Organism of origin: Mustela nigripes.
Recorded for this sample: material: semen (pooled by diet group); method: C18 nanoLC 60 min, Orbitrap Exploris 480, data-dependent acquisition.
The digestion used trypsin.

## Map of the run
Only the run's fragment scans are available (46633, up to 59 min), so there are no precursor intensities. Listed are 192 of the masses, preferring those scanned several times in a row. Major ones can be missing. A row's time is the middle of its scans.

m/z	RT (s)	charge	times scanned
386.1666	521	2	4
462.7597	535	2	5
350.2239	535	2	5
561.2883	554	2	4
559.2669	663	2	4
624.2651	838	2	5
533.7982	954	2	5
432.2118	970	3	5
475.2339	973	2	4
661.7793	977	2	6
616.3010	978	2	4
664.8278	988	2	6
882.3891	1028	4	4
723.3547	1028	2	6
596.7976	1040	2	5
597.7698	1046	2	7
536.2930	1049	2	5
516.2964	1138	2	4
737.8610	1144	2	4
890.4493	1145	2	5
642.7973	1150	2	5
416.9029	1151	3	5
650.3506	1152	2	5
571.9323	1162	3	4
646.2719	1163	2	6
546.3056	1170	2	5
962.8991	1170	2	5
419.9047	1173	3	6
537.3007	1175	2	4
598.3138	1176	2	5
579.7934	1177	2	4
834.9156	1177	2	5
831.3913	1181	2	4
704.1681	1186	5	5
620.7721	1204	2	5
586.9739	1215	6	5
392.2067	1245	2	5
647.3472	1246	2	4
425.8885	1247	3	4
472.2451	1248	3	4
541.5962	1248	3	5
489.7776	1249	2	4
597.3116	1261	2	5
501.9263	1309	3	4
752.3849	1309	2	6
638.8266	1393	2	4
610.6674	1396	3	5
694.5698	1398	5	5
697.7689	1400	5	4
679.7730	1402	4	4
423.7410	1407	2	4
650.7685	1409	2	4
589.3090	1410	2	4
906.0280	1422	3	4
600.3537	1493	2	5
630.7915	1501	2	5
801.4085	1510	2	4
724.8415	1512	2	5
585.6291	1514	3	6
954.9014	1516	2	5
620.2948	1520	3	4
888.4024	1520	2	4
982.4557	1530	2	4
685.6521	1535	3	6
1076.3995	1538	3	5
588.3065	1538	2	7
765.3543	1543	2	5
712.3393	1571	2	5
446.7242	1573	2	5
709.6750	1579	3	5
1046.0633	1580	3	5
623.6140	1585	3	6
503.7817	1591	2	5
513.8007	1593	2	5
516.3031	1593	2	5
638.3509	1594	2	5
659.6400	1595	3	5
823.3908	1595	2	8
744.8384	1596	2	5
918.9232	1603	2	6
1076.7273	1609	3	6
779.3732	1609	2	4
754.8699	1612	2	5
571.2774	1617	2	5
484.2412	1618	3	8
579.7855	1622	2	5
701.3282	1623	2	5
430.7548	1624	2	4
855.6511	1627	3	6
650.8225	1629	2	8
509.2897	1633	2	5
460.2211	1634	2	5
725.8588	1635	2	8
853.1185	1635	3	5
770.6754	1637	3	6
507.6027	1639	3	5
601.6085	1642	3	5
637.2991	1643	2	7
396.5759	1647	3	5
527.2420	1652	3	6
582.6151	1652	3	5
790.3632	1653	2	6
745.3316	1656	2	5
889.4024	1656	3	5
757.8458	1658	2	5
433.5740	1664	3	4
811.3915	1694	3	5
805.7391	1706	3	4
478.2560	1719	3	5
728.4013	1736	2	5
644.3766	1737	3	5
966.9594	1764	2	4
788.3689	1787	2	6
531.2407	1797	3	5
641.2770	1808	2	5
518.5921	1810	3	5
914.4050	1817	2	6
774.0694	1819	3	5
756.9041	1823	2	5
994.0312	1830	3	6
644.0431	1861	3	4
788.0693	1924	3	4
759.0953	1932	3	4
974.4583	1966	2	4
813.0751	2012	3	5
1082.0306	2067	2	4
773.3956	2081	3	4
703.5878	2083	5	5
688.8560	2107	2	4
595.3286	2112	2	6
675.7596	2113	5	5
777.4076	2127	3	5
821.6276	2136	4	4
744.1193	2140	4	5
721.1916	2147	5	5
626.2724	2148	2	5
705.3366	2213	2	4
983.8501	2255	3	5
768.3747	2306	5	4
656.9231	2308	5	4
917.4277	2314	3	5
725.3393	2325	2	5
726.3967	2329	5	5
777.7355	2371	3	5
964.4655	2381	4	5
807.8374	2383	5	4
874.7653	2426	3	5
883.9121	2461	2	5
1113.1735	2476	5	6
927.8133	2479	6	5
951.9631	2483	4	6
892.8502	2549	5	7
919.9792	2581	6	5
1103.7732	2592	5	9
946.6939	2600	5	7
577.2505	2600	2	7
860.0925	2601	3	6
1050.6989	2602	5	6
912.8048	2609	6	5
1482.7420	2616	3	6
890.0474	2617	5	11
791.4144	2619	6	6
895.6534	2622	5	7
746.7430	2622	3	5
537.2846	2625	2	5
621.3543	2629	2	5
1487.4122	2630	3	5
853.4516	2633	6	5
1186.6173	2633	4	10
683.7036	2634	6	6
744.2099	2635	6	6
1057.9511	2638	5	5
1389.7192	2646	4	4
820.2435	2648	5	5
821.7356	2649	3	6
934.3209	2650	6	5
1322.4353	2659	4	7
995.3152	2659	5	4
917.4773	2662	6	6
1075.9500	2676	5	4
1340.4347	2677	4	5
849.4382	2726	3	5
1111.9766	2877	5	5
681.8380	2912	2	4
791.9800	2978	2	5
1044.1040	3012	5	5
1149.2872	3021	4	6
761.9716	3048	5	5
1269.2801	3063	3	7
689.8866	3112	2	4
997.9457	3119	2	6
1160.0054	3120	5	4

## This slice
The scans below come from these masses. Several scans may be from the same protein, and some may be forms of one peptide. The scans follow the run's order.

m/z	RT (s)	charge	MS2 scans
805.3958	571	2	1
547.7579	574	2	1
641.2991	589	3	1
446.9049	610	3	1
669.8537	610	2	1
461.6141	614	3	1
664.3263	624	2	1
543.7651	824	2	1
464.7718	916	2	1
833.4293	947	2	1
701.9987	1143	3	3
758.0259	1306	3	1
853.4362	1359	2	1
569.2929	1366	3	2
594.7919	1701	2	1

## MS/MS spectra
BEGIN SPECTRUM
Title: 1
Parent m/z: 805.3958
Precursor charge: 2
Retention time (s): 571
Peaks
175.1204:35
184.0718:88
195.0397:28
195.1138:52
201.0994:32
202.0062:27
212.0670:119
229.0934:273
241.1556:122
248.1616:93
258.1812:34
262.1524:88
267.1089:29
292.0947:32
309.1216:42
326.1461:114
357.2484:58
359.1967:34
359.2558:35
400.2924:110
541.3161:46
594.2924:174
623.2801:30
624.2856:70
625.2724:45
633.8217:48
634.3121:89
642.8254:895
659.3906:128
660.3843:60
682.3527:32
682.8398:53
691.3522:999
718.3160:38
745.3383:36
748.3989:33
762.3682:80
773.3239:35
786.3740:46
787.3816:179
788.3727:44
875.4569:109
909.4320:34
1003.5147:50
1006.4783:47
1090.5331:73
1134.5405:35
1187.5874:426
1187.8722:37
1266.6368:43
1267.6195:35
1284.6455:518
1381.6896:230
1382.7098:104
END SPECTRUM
Peak annotations:
y2 +TK	248.1616
y5 +EEQ	634.3121
y6 +Q	762.3682
y7 +L	875.4569
y8 +Q	1003.5147
y9 +S	1090.5331
y10 +P	1187.5874
y10²⁺	594.2924
y11 +P	1284.6455
y11²⁺	642.8254
y12 +P	1381.6896
y12²⁺	691.3522
b2 +NN	229.0934
b3 +P	326.1461
y3-NH3	359.1967
y6-NH3	745.3383
y11-H2O	1266.6368
y11-NH3	1267.6195
y11-H2O²⁺	633.8217
y12-H2O²⁺	682.3527
y12-NH3²⁺	682.8398
b2-NH3	212.0670
b3-NH3	309.1216
b7-NH3	718.3160
a2	201.0994
internal PP	195.1138
Top hit: NNPPPSQLQEEQTK
Estimated confidence: confident
Next best: nothing close

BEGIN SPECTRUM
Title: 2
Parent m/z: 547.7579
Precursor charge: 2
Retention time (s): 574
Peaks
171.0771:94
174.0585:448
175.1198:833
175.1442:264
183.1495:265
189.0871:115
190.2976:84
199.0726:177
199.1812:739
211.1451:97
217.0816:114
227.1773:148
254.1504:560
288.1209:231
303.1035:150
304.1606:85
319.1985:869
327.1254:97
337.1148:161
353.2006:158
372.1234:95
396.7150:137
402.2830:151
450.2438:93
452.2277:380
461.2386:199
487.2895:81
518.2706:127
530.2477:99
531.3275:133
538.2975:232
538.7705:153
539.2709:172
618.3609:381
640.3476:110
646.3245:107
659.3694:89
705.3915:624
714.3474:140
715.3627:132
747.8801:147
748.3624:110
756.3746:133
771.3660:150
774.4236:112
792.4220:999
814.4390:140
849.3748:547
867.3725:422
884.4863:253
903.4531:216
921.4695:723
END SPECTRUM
Peak annotations:
y1 +R	175.1198
y3 +VK	402.2830
y4 +E	531.3275
y5 +S	618.3609
y6 +S	705.3915
y6²⁺	353.2006
y7 +S	792.4220
y7²⁺	396.7150
y8 +E	921.4695
y8²⁺	461.2386
b1 +[+42.0106]-M	174.0585
b2 +E	303.1035
y7-H2O	774.4236
y8-H2O	903.4531
y8-H2O²⁺	452.2277
b3-H2O	372.1234
internal ES-CO	189.0871
internal ES-H2O	199.0726
internal ES	217.0816
Top hit: [+42.0106]-MESSSEVKR
Estimated confidence: fairly confident
Next best: nothing close

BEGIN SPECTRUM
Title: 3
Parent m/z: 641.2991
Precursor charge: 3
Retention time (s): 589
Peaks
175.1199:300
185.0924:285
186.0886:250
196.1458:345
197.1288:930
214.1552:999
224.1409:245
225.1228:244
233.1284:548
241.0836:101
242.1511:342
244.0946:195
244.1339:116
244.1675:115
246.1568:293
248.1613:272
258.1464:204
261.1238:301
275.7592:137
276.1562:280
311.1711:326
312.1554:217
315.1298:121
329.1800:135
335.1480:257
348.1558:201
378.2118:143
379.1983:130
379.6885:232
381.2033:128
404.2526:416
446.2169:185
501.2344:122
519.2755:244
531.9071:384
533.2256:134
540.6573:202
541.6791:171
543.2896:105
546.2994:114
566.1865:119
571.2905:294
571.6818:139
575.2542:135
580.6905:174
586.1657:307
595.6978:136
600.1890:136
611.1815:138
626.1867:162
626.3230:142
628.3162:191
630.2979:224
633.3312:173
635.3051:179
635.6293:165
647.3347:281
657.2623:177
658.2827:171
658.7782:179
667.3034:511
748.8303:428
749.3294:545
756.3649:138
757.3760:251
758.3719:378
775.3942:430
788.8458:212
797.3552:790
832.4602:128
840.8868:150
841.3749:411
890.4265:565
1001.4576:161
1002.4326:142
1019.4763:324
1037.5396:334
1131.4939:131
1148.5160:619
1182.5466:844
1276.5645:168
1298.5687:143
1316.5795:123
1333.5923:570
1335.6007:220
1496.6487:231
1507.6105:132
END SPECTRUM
Peak annotations:
y2 +EK	276.1562
y3 +K	404.2526
y4 +D	519.2755
y5 +Q	647.3347
y6 +Q	775.3942
y7 +D	890.4265
y8 +E	1019.4763
y9 +E	1148.5160
y10 +Q	1276.5645
y11 +G	1333.5923
y11²⁺	667.3034
y12 +Y	1496.6487
y12²⁺	748.8303
y13²⁺ +P	797.3552
y13³⁺	531.9071
y14²⁺ +S	840.8868
b2 +QL	242.1511
b3 +S	329.1800
y2-H2O	258.1464
y5-NH3	630.2979
y6-H2O	757.3760
y6-NH3	758.3719
y6-H2O²⁺	379.1983
y6-NH3²⁺	379.6885
y8-H2O	1001.4576
y8-NH3	1002.4326
y8-H2O²⁺	501.2344
y9-NH3	1131.4939
y11-NH3	1316.5795
y11-H2O²⁺	658.2827
y11-NH3²⁺	658.7782
y13-NH3²⁺	788.8458
b2-H2O	224.1409
b2-NH3	225.1228
b3-H2O	311.1711
b3-NH3	312.1554
b5-H2O	571.2905
b6-H2O	628.3162
b7-H2O	756.3649
a2	214.1552
p-H2O³⁺	635.3051
p-NH3³⁺	635.6293
internal SP	185.0924
internal GQ	186.0886
internal PY-CO	233.1284
internal DQ	244.0946
internal PY	261.1238
internal GQE	315.1298
internal SPY	348.1558
y12²⁺ M+1	749.3294
Top hit: QLSPYGQEEDQQDKEK
Estimated confidence: confident
Next best: nothing close

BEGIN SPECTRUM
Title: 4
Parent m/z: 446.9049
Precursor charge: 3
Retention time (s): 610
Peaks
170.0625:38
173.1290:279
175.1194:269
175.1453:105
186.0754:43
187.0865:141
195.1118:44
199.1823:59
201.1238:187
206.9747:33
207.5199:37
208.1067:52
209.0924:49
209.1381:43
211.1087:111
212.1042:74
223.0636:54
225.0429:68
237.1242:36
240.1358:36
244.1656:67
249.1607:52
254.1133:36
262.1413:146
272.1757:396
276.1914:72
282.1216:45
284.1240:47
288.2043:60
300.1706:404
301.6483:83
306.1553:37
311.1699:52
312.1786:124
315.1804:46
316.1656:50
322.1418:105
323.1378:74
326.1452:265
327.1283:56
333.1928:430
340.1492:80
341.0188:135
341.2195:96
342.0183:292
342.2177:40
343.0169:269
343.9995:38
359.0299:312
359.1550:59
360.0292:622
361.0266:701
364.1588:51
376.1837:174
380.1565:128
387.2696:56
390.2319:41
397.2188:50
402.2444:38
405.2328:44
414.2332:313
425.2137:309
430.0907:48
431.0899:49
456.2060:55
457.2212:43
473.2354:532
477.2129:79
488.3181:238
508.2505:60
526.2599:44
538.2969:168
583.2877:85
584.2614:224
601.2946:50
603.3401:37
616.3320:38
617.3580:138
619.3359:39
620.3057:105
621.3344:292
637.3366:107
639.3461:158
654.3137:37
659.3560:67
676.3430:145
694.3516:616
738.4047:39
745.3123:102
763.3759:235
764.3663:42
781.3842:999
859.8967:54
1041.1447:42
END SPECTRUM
Peak annotations:
y2 +DK	262.1413
y3 +N	376.1837
y4 +P	473.2354
y4²⁺	237.1242
y5 +Q	601.2946
b3 +STH	326.1452
b4 +V	425.2137
b5 +I	538.2969
b6 +T	639.3461
b7 +V	738.4047
y3-NH3	359.1550
y4-NH3	456.2060
y5-H2O	583.2877
y5-NH3	584.2614
b6-H2O	621.3344
b6-H2O²⁺	311.1699
a4	397.2188
Top hit: STHVITVQPNDK
Estimated confidence: confident
Next best: nothing close

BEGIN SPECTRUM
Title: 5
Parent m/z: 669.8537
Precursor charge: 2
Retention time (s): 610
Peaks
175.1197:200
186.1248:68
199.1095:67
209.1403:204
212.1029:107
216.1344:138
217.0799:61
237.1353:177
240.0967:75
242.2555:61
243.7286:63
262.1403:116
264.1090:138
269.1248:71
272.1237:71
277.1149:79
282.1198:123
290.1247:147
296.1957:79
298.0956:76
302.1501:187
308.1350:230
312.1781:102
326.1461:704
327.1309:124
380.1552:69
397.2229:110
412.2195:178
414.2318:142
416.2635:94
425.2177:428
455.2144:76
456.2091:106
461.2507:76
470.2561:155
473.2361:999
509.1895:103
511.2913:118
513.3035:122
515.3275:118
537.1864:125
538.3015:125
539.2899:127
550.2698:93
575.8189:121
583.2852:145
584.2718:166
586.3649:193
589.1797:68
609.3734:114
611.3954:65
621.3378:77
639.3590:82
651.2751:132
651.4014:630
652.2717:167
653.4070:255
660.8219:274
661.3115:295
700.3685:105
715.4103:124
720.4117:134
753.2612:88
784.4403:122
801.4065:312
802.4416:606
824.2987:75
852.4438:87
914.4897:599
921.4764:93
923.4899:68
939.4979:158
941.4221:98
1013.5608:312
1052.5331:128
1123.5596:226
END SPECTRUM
Same neutral mass as scan 4, in a different charge state and at about the same time. Shared peaks include scan 4's b3, b4, b5, y2 and y4.
Peak annotations:
y2 +DK	262.1403
y4 +PN	473.2361
y6 +VQ	700.3685
y7 +T	801.4065
y8 +I	914.4897
y9 +V	1013.5608
y10²⁺ +H	575.8189
b3 +STH	326.1461
b4 +V	425.2177
b5 +I	538.3015
b10²⁺	539.2899
y4-NH3	456.2091
y5-H2O	583.2852
y5-NH3	584.2718
b3-H2O	308.1350
b6-H2O	621.3378
b7-H2O	720.4117
a4	397.2229
internal PND	327.1309
Top hit: STHVITVQPNDK
Estimated confidence: confident
Next best: nothing close

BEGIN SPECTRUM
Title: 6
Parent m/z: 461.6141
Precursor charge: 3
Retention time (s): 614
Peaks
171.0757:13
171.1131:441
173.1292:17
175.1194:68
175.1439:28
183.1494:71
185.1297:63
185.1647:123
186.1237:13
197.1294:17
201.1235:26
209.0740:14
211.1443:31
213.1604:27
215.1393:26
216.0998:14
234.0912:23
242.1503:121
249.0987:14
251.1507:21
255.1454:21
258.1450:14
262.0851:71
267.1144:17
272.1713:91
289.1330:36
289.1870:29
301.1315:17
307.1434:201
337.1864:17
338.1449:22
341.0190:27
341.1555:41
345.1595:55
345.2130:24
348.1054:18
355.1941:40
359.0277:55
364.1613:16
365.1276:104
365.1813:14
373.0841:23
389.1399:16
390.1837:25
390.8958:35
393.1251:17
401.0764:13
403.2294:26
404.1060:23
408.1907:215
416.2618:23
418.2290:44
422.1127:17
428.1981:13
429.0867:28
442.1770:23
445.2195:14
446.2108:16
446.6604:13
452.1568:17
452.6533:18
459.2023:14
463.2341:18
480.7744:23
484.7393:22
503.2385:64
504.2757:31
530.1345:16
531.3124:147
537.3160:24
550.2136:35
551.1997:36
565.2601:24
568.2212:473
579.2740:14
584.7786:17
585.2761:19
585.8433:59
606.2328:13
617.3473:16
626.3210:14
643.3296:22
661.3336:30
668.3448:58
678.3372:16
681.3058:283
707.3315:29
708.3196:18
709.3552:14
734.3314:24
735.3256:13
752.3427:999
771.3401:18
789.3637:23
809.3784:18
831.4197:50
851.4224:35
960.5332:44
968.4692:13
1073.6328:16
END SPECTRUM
Peak annotations:
y3 +PTK	345.2130
y8	960.5332
y8²⁺	480.7744
y9 +L	1073.6328
y9²⁺	537.3160
y10²⁺ +P	585.8433
y10³⁺	390.8958
b2 +VL	213.1604
a2	185.1647
Top hit: VLPLTEEKKPTK
Estimated confidence: fairly confident
Next best: nothing close
Likely also present: AVALC[+57.0215]TC[+57.0215]K [z=2] - b2 171.1131, b3 242.1503, y2 307.1434, y3 408.1907, y4 568.2212, y5 681.3058, y6 752.3427

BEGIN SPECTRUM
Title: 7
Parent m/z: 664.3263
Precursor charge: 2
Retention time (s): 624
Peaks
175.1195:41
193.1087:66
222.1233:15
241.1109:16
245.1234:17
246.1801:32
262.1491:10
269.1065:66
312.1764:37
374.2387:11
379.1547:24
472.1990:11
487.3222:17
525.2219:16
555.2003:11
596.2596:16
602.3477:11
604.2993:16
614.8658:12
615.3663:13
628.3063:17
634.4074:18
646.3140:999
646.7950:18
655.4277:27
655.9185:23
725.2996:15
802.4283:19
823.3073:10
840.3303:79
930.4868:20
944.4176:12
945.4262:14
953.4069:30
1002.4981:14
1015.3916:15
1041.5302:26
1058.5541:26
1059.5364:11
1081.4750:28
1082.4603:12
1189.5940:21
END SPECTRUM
Peak annotations:
y2 +VK	246.1801
y3 +Q	374.2387
y4 +L	487.3222
y5 +D	602.3477
y7 +AE	802.4283
y8 +Q	930.4868
y9 +Q	1058.5541
y10 +M	1189.5940
b2 +HM	269.1065
b4 +QQ	525.2219
b5 +A	596.2596
b6 +E	725.2996
b7 +D	840.3303
b8 +L	953.4069
b9 +Q	1081.4750
y9-NH3	1041.5302
b3-H2O	379.1547
b7-NH3	823.3073
a2	241.1109
Top hit: HMQQAEDLQVK via the M+1 peak
Estimated confidence: confident
Next best: nothing close

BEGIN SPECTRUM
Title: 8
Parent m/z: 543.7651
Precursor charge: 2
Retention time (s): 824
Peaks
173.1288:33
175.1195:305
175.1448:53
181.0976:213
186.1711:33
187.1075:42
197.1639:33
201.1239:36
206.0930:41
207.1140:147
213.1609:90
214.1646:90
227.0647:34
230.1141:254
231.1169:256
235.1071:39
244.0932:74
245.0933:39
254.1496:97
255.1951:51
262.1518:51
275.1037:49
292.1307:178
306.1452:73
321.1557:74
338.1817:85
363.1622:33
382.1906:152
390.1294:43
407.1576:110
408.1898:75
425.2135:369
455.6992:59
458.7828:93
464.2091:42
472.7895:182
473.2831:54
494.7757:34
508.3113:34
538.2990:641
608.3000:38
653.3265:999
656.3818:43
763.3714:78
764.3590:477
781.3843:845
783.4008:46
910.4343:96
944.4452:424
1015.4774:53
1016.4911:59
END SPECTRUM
Peak annotations:
y1 +R	175.1195
y2 +Y	338.1817
y3 +S	425.2135
y4 +I	538.2990
y5 +D	653.3265
y6 +Q	781.3843
y7 +Y	944.4452
y8 +A	1015.4774
b3 +AAY	306.1452
y2-NH3	321.1557
y3-NH3	408.1898
y6-H2O	763.3714
y6-NH3	764.3590
y6-H2O²⁺	382.1906
y7-NH3²⁺	464.2091
internal IS-CO	173.1288
internal IS	201.1239
internal AY-CO	207.1140
internal AY	235.1071
internal QD	244.0932
internal YQ	292.1307
internal YQD	407.1576
Top hit: AAYQDISYR
Estimated confidence: confident
Next best: nothing close

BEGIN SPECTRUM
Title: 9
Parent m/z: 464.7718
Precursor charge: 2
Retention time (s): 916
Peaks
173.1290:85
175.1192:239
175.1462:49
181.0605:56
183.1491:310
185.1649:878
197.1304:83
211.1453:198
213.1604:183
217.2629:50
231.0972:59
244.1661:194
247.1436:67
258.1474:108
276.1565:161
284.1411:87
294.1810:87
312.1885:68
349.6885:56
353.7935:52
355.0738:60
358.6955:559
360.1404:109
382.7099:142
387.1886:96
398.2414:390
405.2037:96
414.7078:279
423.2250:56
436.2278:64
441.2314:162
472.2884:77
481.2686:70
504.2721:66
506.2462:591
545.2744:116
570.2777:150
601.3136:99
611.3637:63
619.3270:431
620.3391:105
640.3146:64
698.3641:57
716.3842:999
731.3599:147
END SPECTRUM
Against scan 6, the neutral mass is about 454.29 Da lighter. Recurring here: scan 6's b2. Shifted by that mass, divided by the ion's charge: scan 6's y8 to 506.2462 (y4 here), y9 to 619.3270 (y5 here), y10²⁺ to 358.6955 (y6²⁺ here).
Peak annotations:
y2 +EK	276.1565
y4 +TE	506.2462
y5 +L	619.3270
y6 +P	716.3842
y6²⁺	358.6955
b2 +VL	213.1604
y2-H2O	258.1474
y3-H2O	387.1886
y6-H2O²⁺	349.6885
a2	185.1649
internal LP-CO	183.1491
internal LP	211.1453
internal TE	231.0972
internal TEE	360.1404
internal PLTEE	570.2777
Top hit: VLPLTEEK
Estimated confidence: confident
Next best: nothing close

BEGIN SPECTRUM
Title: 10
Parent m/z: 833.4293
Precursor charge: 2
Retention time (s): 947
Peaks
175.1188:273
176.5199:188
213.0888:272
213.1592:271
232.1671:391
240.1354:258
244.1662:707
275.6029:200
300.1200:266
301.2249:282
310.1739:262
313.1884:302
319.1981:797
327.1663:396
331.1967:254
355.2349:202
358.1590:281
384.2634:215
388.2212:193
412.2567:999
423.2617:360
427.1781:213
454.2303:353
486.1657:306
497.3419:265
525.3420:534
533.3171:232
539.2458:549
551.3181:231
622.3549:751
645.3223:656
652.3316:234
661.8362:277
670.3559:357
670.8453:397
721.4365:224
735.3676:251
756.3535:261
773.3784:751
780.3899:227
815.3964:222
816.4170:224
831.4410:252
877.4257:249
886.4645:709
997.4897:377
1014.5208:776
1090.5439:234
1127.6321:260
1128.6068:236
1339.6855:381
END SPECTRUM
Peak annotations:
y2 +PK	244.1662
y3 +S	331.1967
y6 +GQE	645.3223
y7 +Q	773.3784
y8 +I	886.4645
y9 +Q	1014.5208
y12 +PDL	1339.6855
b2 +[-17.0265]-QK	240.1354
b3 +S	327.1663
b5 +PD	539.2458
b6 +L	652.3316
b7 +Q	780.3899
y3-H2O	313.1884
y7-NH3	756.3535
y9-NH3	997.4897
y12-NH3²⁺	661.8362
internal PD	213.0888
internal SPD	300.1200
internal LQI	355.2349
internal PDLQ	454.2303
Top hit: [-17.0265]-QKSPDLQIQGQESPK
Estimated confidence: confident
Next best: nothing close

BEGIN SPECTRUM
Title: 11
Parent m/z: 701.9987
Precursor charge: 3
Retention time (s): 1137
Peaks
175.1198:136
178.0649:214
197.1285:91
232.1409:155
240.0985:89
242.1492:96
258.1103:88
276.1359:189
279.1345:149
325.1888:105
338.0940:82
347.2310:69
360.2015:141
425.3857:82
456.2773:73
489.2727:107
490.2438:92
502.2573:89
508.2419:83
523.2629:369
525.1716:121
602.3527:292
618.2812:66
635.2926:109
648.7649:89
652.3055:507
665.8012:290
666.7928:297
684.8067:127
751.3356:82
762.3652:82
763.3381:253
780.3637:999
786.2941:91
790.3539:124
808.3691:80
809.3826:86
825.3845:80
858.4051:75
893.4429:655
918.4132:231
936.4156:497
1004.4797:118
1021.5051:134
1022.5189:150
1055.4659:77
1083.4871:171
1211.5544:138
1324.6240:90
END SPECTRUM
Peak annotations:
y1 +R	175.1198
y2 +G	232.1409
y3 +Q	360.2015
y4 +Y	523.2629
y5 +E	652.3055
y6 +Q	780.3637
y7 +I	893.4429
y8 +Q	1021.5051
b2 +EQ	258.1103
b4 +LH	508.2419
b6 +QD	751.3356
b7 +G	808.3691
b8 +Q	936.4156
b9 +F	1083.4871
b10 +Q	1211.5544
b11 +I	1324.6240
y6-H2O	762.3652
y6-NH3	763.3381
y8-NH3	1004.4797
y8-H2O²⁺	502.2573
y14-H2O²⁺	858.4051
b2-H2O	240.0985
b4-H2O	490.2438
b7-H2O	790.3539
b8-H2O	918.4132
internal QL	242.1492
internal QF	276.1359
Top hit: EQLHQDGQFQIQEYQGR
Estimated confidence: confident
Next best: nothing close

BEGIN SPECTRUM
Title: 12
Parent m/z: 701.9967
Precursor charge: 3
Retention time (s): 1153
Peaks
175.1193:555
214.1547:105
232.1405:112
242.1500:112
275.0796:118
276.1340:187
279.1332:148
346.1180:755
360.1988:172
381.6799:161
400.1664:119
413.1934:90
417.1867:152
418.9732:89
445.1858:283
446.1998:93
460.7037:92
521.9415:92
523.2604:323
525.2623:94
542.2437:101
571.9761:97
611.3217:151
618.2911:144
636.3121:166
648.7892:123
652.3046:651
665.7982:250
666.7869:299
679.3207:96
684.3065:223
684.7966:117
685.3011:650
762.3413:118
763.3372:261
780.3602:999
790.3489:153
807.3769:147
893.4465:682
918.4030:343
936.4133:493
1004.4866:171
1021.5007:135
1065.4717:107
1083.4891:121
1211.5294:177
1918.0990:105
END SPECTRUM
Same precursor as scan 11 and at about the same time. The peaks in common include that scan's y1, y2, y3, y4, y5, y6, y7 and y8.
Peak annotations:
y1 +R	175.1193
y2 +G	232.1405
y3 +Q	360.1988
y4 +Y	523.2604
y5 +E	652.3046
y6 +Q	780.3602
y7 +I	893.4465
y8 +Q	1021.5007
b5	636.3121
b8 +DGQ	936.4133
b9 +F	1083.4891
b9²⁺	542.2437
b10 +Q	1211.5294
y6-H2O	762.3413
y6-NH3	763.3372
y6-H2O²⁺	381.6799
y8-NH3	1004.4866
b5-H2O	618.2911
b7-H2O	790.3489
b8-H2O	918.4030
b9-H2O	1065.4717
internal QL-CO	214.1547
internal QL	242.1500
internal QF	276.1340
Top hit: EQLHQDGQFQIQEYQGR
Estimated confidence: confident
Next best: nothing close

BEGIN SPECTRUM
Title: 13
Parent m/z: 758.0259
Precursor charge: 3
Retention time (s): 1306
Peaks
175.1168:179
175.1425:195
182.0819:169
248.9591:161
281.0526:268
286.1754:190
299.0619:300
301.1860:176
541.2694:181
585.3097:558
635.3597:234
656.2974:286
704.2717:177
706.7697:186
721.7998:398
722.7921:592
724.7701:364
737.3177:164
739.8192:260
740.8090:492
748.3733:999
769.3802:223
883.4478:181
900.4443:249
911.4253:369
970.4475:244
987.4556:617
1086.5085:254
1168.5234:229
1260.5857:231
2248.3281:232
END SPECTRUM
Peak annotations:
y4	541.2694
y5 +D	656.2974
y6 +L	769.3802
y8 +SM	987.4556
y9 +V	1086.5085
y11 +SS	1260.5857
b6	585.3097
b7 +Y	748.3733
b8 +Y	911.4253
b11-H2O	1168.5234
Top hit: RGGSNIYYTSSVSMLDEQHK
Estimated confidence: fairly confident
Next best: nothing close

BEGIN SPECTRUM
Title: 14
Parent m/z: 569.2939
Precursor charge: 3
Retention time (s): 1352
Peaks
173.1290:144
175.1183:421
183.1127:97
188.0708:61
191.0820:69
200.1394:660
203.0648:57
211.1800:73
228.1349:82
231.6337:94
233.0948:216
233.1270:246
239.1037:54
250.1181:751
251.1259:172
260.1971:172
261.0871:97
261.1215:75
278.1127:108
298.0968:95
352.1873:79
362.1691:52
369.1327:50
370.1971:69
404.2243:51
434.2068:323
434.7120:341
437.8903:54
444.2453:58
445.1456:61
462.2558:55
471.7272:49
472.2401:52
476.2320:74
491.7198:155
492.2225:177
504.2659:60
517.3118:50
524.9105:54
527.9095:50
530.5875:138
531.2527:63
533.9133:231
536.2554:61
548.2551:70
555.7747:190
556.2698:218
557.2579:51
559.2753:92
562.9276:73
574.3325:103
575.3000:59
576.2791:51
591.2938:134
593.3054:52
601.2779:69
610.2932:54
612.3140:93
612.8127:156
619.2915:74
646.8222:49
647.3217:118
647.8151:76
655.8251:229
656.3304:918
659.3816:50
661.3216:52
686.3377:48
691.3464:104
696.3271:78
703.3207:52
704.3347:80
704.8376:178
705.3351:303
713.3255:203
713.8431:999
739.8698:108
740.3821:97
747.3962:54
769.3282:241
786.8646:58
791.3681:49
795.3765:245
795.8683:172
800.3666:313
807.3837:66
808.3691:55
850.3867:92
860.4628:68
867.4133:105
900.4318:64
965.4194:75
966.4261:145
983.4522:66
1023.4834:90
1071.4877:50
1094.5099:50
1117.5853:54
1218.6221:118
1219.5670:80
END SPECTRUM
Peak annotations:
y2 +LK	260.1971
y4 +ED	504.2659
y5 +D	619.2915
y6 +K	747.3962
y7 +L	860.4628
y9 +EQ	1117.5853
y10 +T	1218.6221
y11²⁺ +Y	691.3464
y12²⁺ +P	739.8698
b2 +NI	228.1349
y5-H2O	601.2779
a2	200.1394
Top hit: NIPYTEQLKDEDLK
Estimated confidence: fairly confident
Next best: nothing close

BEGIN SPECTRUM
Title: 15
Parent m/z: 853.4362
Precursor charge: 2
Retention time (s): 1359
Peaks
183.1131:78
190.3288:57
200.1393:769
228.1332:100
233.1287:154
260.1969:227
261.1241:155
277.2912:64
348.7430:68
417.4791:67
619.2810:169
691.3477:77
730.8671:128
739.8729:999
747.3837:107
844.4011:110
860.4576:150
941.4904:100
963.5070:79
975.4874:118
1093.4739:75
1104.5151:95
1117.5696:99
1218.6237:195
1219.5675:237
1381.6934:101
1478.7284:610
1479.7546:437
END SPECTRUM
Same neutral mass as scan 14, at another charge and at about the same time. Shared peaks include that scan's y2, y5, y6, y7, y9, y10, y11²⁺ and y12²⁺.
Peak annotations:
y2 +LK	260.1969
y5 +DED	619.2810
y6 +K	747.3837
y7 +L	860.4576
y9 +EQ	1117.5696
y10 +T	1218.6237
y11 +Y	1381.6934
y11²⁺	691.3477
y12 +P	1478.7284
y12²⁺	739.8729
b2 +NI	228.1332
y12-H2O²⁺	730.8671
b8-H2O	941.4904
a2	200.1393
internal PY-CO	233.1287
internal PY	261.1241
Top hit: NIPYTEQLKDEDLK
Estimated confidence: confident
Next best: nothing close

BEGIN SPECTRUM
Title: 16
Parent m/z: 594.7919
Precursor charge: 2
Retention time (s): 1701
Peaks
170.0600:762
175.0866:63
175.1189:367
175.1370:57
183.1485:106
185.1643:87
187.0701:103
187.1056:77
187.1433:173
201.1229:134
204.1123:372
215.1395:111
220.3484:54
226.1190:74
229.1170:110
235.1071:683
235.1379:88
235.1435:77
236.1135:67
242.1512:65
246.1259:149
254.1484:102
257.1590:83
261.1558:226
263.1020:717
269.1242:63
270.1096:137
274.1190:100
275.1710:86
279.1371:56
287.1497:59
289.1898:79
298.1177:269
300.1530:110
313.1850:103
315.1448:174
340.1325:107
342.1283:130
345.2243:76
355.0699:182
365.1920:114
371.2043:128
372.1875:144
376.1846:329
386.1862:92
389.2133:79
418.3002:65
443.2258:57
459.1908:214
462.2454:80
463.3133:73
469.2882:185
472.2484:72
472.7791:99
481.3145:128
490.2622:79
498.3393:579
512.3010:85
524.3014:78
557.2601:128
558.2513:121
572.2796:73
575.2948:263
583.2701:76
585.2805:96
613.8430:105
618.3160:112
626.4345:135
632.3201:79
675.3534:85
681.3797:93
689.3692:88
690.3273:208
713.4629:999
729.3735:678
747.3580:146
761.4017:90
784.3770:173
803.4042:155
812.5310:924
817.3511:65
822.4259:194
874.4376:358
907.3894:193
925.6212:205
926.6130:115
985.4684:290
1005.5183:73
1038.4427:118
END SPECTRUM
Peak annotations:
y2 +NK	261.1558
y3 +Q	389.2133
y4 +W	575.2948
y5 +D	690.3273
y6 +L	803.4042
y7 +A	874.4376
b2 +WQ	315.1448
b3 +A	386.1862
y3-H2O	371.2043
y3-NH3	372.1875
y8-NH3	985.4684
b2-NH3	298.1177
a2	287.1497
Top hit: WQALDWQNK
Estimated confidence: fairly confident
Next best: nothing close
Likely also present: DFIVSKPILR [z=2] - y1 175.1189, b2 263.1020, b3 376.1846, y4 498.3393, y5 626.4345, y6 713.4629, y7 812.5310, y8 925.6212

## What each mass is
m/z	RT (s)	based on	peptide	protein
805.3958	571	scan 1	NNPPPSQLQEEQTK	MS4A14
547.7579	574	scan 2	[+42.0106]-MESSSEVKR	MS4A14
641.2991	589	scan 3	QLSPYGQEEDQQDKEK	MS4A14
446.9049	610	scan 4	STHVITVQPNDK	MS4A14
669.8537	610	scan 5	STHVITVQPNDK	MS4A14
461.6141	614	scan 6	VLPLTEEKKPTK	MS4A14
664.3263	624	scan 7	HMQQAEDLQVK via the M+1 peak	MS4A14
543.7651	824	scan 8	AAYQDISYR	MS4A14
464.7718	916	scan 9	VLPLTEEK	MS4A14
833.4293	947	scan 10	[-17.0265]-QKSPDLQIQGQESPK	MS4A14
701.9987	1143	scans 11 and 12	EQLHQDGQFQIQEYQGR	MS4A14
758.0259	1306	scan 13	RGGSNIYYTSSVSMLDEQHK	MS4A14
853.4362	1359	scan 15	NIPYTEQLKDEDLK	MS4A14
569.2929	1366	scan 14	NIPYTEQLKDEDLK	MS4A14
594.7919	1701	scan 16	WQALDWQNK	MS4A14

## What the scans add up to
- Scans 1, 2, 3, 4, 5, 6, 7, 8, 9, 10, 11, 12, 13, 14, 15 and 16: 13 peptides of Membrane-spanning 4-domains subfamily A member 14 (MS4A14, A0A8U0N6J8, Mustela putorius). These scans cover residues 1-21, 258-291, 294-319, 403-411, 518-526, 548-562, 611-626 and 652-679 of its 875 residues.